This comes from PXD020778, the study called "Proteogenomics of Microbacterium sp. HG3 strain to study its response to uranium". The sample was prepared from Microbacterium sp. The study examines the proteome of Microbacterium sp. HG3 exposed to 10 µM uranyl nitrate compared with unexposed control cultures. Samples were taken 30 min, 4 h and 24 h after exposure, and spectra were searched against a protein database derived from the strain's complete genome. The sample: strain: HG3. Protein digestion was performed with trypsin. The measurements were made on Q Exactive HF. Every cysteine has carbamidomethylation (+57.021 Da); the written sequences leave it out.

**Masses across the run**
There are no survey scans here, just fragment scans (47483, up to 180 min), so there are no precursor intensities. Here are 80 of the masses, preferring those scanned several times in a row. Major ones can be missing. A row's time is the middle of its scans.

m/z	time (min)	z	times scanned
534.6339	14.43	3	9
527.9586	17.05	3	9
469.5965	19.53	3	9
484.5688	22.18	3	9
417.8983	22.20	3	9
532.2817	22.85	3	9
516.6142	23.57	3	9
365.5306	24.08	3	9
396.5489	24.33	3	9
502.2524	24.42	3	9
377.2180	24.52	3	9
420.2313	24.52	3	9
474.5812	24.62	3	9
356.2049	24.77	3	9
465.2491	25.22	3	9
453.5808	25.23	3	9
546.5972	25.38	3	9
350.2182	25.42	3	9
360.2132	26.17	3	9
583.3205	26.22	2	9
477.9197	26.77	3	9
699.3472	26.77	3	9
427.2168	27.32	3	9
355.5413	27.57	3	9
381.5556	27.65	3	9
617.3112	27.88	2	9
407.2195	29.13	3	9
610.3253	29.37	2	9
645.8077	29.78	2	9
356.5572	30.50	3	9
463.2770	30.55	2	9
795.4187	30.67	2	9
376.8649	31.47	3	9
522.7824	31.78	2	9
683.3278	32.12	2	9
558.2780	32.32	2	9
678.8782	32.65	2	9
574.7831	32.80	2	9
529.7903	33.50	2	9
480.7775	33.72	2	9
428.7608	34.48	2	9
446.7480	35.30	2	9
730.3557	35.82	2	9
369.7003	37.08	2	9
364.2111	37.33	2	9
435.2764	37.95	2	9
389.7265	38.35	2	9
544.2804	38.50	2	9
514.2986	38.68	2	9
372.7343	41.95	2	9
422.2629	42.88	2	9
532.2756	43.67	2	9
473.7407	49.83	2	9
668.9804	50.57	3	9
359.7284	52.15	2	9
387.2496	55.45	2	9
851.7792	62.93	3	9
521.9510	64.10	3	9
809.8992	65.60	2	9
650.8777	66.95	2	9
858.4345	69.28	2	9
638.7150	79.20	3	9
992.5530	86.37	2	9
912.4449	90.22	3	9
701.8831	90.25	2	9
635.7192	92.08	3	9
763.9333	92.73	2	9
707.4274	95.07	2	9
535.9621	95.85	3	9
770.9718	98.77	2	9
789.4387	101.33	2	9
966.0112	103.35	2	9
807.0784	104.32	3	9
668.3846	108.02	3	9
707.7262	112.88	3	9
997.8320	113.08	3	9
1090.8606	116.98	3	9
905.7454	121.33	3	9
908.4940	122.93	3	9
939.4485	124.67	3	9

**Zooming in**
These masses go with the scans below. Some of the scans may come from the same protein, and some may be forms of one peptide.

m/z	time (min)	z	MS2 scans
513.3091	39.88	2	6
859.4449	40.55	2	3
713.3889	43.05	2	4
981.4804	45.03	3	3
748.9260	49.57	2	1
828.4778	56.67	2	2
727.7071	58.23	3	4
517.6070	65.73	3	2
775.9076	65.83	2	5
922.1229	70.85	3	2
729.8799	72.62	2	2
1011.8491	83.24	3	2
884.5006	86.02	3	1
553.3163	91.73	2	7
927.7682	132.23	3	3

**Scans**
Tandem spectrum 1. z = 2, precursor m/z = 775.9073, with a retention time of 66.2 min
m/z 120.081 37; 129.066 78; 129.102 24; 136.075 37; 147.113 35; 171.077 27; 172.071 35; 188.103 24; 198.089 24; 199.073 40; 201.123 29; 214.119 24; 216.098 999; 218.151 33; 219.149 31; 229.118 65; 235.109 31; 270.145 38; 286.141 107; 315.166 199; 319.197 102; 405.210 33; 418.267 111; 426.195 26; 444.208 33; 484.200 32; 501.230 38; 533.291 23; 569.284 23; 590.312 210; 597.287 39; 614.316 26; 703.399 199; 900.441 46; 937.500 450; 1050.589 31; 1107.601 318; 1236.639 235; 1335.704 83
Peptide call: TNVEGIYAIGDVTAK [confident, 99%]
Peaks accounted for:
147.113  y1
218.151  y2
319.197  y3
418.267  y4
533.291  y5
590.312  y6
703.399  y7
937.500  y9
1050.589  y10
1107.601  y11
1236.639  y12
1335.704  y13
216.098  b2
315.166  b3
444.208  b4
501.230  b5
614.316  b6
129.102  y1-18
201.123  y2-17
198.089  b2-18
199.073  b2-17
426.195  b4-18
484.200  b5-17
597.287  b6-17
188.103  a2
214.119  internal NV
229.118  internal VE
235.109  internal YA
286.141  internal VEG
405.210  internal GIYA
136.075  immonium Y

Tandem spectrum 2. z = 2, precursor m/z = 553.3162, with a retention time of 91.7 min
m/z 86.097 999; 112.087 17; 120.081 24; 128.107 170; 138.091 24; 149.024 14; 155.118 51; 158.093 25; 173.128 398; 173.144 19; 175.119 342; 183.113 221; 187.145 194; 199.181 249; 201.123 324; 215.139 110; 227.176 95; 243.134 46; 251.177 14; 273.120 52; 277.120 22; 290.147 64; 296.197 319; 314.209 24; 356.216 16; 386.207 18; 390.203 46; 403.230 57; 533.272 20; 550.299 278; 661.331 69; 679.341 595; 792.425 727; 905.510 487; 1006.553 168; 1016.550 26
Peptide call: VTIIEFLDR [confident, 99%]
Peaks accounted for:
175.119  y1
290.147  y2
403.230  y3
550.299  y4
679.341  y5
792.425  y6
905.510  y7
1006.553  y8
201.123  b2
314.209  b3
158.093  y1-17
273.120  y2-17
386.207  y3-17
533.272  y4-17
661.331  y5-18
183.113  b2-18
296.197  b3-18
173.128  a2
187.145  internal TI-28
199.181  internal II-28
215.139  internal TI
227.176  internal II
243.134  internal IE
277.120  internal EF
356.216  internal IIE
390.203  internal IEF
86.097  immonium L/I
112.087  immonium R-17
120.081  immonium F

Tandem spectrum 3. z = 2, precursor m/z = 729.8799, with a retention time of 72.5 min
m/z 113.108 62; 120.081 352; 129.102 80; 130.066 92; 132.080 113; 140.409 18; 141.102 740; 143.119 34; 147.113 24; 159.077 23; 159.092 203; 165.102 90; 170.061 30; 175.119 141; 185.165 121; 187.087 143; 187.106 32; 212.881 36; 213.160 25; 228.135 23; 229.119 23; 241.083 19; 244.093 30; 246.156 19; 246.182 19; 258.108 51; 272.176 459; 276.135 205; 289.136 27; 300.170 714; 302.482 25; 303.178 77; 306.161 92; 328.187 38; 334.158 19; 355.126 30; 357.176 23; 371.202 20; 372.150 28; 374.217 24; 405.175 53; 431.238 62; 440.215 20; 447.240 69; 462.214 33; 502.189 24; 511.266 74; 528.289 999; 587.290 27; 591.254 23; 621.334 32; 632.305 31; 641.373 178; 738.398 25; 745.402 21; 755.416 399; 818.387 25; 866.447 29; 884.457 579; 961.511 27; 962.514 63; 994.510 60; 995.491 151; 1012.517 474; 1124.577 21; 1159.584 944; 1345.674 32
Peptide call: IWFQENLPGAGAR [confident, 99%]
Peaks accounted for:
175.119  y1
246.156  y2
303.178  y3
374.217  y4
431.238  y5
528.289  y6
641.373  y7
755.416  y8
884.457  y9
1012.517  y10
1159.584  y11
1345.674  y12
300.170  b2
447.240  b3
818.387  b6
511.266  y6-17
866.447  y9-18
994.510  y10-18
995.491  y10-17
272.176  a2
228.135  internal NL
244.093  internal EN
258.108  internal QE
276.135  internal FQ
306.161  internal WF-28
334.158  internal WF
357.176  internal ENL
372.150  internal QEN
405.175  internal FQE
462.214  internal WFQ
591.254  internal WFQE
120.081  immonium F
159.092  immonium W

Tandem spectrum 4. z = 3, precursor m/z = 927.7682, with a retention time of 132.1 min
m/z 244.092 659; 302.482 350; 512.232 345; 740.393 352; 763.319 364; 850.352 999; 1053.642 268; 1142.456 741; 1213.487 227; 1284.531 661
Peptide call: DQVGQLVPAVEDFVAAYESGDDETAR [probable, 90%]
Peaks accounted for:
763.319  y7
850.352  y8
1142.456  y10
1213.487  y11
1284.531  y12
244.092  b2
740.393  b7
512.232  internal PAVED

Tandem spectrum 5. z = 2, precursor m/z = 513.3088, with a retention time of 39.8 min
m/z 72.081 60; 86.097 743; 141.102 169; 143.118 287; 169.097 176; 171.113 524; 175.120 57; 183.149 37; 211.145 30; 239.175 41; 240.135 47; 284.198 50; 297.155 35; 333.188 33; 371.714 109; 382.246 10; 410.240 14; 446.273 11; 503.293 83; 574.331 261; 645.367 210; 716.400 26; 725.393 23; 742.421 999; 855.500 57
Peptide call: AVIPAAGLGTR [confident, 99%]
Peaks accounted for:
175.120  y1
333.188  y3
446.273  y4
503.293  y5
574.331  y6
645.367  y7
742.421  y8
371.714  y8^2
855.500  y9
171.113  b2
284.198  b3
725.393  y8-17
143.118  a2
141.102  internal PA-28
169.097  internal PA
183.149  internal IP-28
211.145  internal IP
240.135  internal PAA
297.155  internal PAAG
410.240  internal PAAGL
72.081  immonium V
86.097  immonium L/I

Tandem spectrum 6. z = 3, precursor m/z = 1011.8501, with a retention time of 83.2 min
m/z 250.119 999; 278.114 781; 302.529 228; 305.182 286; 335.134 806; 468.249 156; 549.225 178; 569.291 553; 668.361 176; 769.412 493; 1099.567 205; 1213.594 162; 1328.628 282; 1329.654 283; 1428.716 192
Peptide call: NYGVDILTSTKVESVVDNGSSVTVTYTGK [probable, 90%]
Peaks accounted for:
305.182  y3
468.249  y4
569.291  y5
668.361  y6
769.412  y7
1099.567  y11
1213.594  y12
1328.628  y13
278.114  b2
335.134  b3
549.225  b5
250.119  a2

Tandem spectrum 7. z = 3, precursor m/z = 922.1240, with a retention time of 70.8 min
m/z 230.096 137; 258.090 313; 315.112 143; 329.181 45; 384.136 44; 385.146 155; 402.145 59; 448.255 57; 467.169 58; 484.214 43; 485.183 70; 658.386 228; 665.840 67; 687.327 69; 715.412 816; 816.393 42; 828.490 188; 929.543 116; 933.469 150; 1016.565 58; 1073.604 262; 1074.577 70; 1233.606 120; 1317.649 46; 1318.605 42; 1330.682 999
Peptide call: AGVTTQEFVSNNSVPCGSTIGPITATR [probable, 90%]
Peaks accounted for:
448.255  y4
658.386  y6
715.412  y7
828.490  y8
929.543  y9
1016.565  y10
1073.604  y11
1233.606  y12
1330.682  y13
665.840  y13^2
329.181  b4
687.327  b7
933.469  b9
816.393  b8-18
1318.605  b13-17
230.096  internal PC-28
258.090  internal PC
315.112  internal PCG
402.145  internal PCGS

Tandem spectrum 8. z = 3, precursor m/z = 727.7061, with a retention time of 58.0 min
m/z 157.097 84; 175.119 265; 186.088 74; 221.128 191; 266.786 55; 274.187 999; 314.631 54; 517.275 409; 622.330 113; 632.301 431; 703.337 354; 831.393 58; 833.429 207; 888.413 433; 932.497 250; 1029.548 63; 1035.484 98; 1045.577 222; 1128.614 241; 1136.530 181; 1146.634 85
Peptide call: VGAGLSHPNVLTFGQADGADVR [confident, 99%]
Peaks accounted for:
175.119  y1
274.187  y2
517.275  y5
632.301  y6
703.337  y7
831.393  y8
888.413  y9
1035.484  y10
1136.530  y11
157.097  b2
622.330  b7
833.429  b9
932.497  b10
1045.577  b11
1146.634  b12
1128.614  b12-18
186.088  internal GQ

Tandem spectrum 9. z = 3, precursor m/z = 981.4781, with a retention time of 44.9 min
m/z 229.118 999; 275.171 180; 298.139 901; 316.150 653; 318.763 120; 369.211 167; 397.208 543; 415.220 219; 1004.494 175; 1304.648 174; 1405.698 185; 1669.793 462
Peptide call: VESVVDNGSSVTVTYTGKDGQQSSIEAGK [probable, 90%]
Peaks accounted for:
275.171  y3
1004.494  y10
1304.648  y13
1405.698  y14
1669.793  y16
229.118  b2
316.150  b3
415.220  b4
298.139  b3-18
397.208  b4-18

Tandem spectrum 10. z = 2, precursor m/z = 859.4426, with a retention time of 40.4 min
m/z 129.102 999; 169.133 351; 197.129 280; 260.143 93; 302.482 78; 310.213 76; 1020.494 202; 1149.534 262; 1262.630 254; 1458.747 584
Peptide call: MKPVIESTVGIRGTDD [probable, 90%]
Peaks accounted for:
1020.494  y10
1149.534  y11
1262.630  y12
1458.747  y14
260.143  b2
169.133  internal PV-28
197.129  internal PV
310.213  internal PVI

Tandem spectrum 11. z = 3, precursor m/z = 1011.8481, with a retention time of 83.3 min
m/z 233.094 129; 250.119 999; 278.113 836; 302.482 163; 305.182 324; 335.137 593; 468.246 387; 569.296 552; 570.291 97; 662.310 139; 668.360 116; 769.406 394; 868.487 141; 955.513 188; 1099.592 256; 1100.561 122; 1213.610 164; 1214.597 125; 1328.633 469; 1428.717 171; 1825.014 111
The same precursor as scan 6 and at about the same time. Recurring here: that scan's b3, y3, y4, y5, y6, y7, y12 and y13.
Peptide call: NYGVDILTSTKVESVVDNGSSVTVTYTGK [probable, 90%]
Peaks accounted for:
305.182  y3
468.246  y4
569.296  y5
668.360  y6
769.406  y7
868.487  y8
955.513  y9
1213.610  y12
1328.633  y13
278.113  b2
335.137  b3
662.310  b6
250.119  a2

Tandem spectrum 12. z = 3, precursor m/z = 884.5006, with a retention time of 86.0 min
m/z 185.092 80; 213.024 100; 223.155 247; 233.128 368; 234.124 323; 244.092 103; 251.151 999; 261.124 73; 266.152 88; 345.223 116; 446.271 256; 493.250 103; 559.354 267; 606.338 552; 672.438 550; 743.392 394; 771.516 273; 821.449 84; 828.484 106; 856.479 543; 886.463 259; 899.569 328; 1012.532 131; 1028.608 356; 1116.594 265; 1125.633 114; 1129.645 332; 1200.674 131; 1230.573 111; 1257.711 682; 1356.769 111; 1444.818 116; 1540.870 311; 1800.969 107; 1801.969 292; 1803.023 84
Peptide call: no peptide assigned

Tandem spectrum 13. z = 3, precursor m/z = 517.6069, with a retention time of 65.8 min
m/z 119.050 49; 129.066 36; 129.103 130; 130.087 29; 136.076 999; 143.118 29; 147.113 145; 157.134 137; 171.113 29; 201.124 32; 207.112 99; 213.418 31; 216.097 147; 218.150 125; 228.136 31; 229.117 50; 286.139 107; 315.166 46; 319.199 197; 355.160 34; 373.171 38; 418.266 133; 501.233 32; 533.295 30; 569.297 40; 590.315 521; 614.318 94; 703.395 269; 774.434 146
Same neutral mass as scan 1, at another charge and at about the same time. The peaks in common include that scan's b6, y1, y2, y3, y4, y5, y6 and y7.
Peptide call: TNVEGIYAIGDVTAK [confident, 99%]
Peaks accounted for:
147.113  y1
218.150  y2
319.199  y3
418.266  y4
533.295  y5
590.315  y6
703.395  y7
774.434  y8
216.097  b2
315.166  b3
501.233  b5
614.318  b6
129.103  y1-18
130.087  y1-17
201.124  y2-17
143.118  internal GI-28
171.113  internal GI
229.117  internal VE
286.139  internal VEG
373.171  internal GDVT
136.076  immonium Y

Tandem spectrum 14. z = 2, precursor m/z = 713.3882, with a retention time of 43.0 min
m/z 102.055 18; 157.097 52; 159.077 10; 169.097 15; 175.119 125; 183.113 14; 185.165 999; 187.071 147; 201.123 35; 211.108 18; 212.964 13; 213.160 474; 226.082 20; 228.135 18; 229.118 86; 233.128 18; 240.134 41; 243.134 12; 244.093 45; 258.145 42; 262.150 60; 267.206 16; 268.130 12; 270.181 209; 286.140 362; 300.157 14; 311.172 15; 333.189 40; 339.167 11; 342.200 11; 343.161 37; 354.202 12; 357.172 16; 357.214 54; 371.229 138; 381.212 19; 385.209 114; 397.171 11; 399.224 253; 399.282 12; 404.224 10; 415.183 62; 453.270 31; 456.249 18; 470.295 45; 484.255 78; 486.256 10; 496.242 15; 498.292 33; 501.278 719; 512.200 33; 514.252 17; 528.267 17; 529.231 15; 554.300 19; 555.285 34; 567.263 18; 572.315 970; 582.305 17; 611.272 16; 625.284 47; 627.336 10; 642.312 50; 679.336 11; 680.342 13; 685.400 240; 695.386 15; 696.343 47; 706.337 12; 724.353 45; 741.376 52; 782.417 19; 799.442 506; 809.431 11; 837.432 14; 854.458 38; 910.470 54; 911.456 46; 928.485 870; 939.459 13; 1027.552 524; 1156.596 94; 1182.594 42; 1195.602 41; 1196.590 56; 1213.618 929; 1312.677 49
Peptide call: IVGEVENIAPAASR [confident, 99%]
Peaks accounted for:
175.119  y1
262.150  y2
333.189  y3
404.224  y4
501.278  y5
572.315  y6
685.400  y7
799.442  y8
928.485  y9
1027.552  y10
1156.596  y11
1213.618  y12
1312.677  y13
213.160  b2
270.181  b3
399.224  b4
498.292  b5
627.336  b6
741.376  b7
854.458  b8
484.255  y5-17
554.300  y6-18
555.285  y6-17
782.417  y8-17
910.470  y9-18
911.456  y9-17
1195.602  y12-18
1196.590  y12-17
381.212  b4-18
724.353  b7-17
837.432  b8-17
185.165  a2
371.229  a4
470.295  a5
157.097  internal VG
159.077  internal AS
169.097  internal AP
187.071  internal GE
201.123  internal EV-28
211.108  internal EV-18
226.082  internal EN-18
228.135  internal NI
229.118  internal EV
240.134  internal APA
244.093  internal EN
268.130  internal VGE-18
286.140  internal VGE
311.172  internal APAA
343.161  internal VEN
385.209  internal VGEV
415.183  internal GEVE
456.249  internal VENI
102.055  immonium E

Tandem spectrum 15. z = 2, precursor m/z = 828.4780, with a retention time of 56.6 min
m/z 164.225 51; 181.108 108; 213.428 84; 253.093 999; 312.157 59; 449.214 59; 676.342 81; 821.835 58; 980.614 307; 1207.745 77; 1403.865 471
Peptide call: HDPVVQPVLGSGPILK [possible, 60%]
Peaks accounted for:
980.614  y10
1207.745  y12
1403.865  y14
253.093  b2
449.214  b4
676.342  b6
312.157  internal DPV

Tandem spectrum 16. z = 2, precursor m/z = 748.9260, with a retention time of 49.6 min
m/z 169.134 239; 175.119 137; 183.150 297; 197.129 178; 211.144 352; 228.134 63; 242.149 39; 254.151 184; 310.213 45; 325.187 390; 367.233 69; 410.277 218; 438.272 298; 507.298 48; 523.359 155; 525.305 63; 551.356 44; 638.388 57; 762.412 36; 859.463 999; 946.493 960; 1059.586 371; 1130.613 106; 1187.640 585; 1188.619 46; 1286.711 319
Peptide call: LPVGALSPAAATTTAR [confident, 99%]
Peaks accounted for:
175.119  y1
762.412  y8
859.463  y9
946.493  y10
1059.586  y11
1130.613  y12
1187.640  y13
1286.711  y14
211.144  b2
310.213  b3
367.233  b4
438.272  b5
551.356  b6
638.388  b7
183.150  a2
410.277  a5
523.359  a6
169.134  internal PV-28
197.129  internal PV
228.134  internal VGA
242.149  internal GAL
254.151  internal PVG
325.187  internal PVGA
525.305  internal PVGALS

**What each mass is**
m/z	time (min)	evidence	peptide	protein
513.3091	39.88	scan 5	AVIPAAGLGTR	galU
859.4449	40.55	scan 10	MKPVIESTVGIRGTDD	-
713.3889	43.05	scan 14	IVGEVENIAPAASR	EfeM/EfeO family lipoprotein (A0ACD4B1M9)
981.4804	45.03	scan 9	VESVVDNGSSVTVTYTGKDGQQSSIEAGK	lpdA
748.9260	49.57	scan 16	LPVGALSPAAATTTAR	-
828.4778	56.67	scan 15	HDPVVQPVLGSGPILK (uncertain)	M18 family aminopeptidase (A0ACD4B407), if the peptide is right
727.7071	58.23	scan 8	VGAGLSHPNVLTFGQADGADVR	-
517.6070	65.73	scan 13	TNVEGIYAIGDVTAK	lpdA
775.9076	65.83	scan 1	TNVEGIYAIGDVTAK	lpdA
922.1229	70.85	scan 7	AGVTTQEFVSNNSVPCGSTIGPITATR	M18 family aminopeptidase (A0ACD4B407)
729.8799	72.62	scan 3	IWFQENLPGAGAR	-
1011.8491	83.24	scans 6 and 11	NYGVDILTSTKVESVVDNGSSVTVTYTGK	lpdA
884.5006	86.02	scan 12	not assigned	-
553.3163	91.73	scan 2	VTIIEFLDR	lpdA
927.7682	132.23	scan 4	DQVGQLVPAVEDFVAAYESGDDETAR	EfeM/EfeO family lipoprotein (A0ACD4B1M9)

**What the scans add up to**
- Scans 1, 2, 6, 9, 11 and 13: 4 peptides of Dihydrolipoyl dehydrogenase (lpdA, A0ACD4B9U1, Microbacterium maritypicum). These scans cover residues 197-205, 224-263 and 300-314 of its 465 residues.
- Scans 4 and 14: 2 peptides of EfeM/EfeO family lipoprotein (NMQ05_10435, A0ACD4B1M9, Microbacterium maritypicum). These scans cover residues 81-94 and 153-178 of its 410 residues.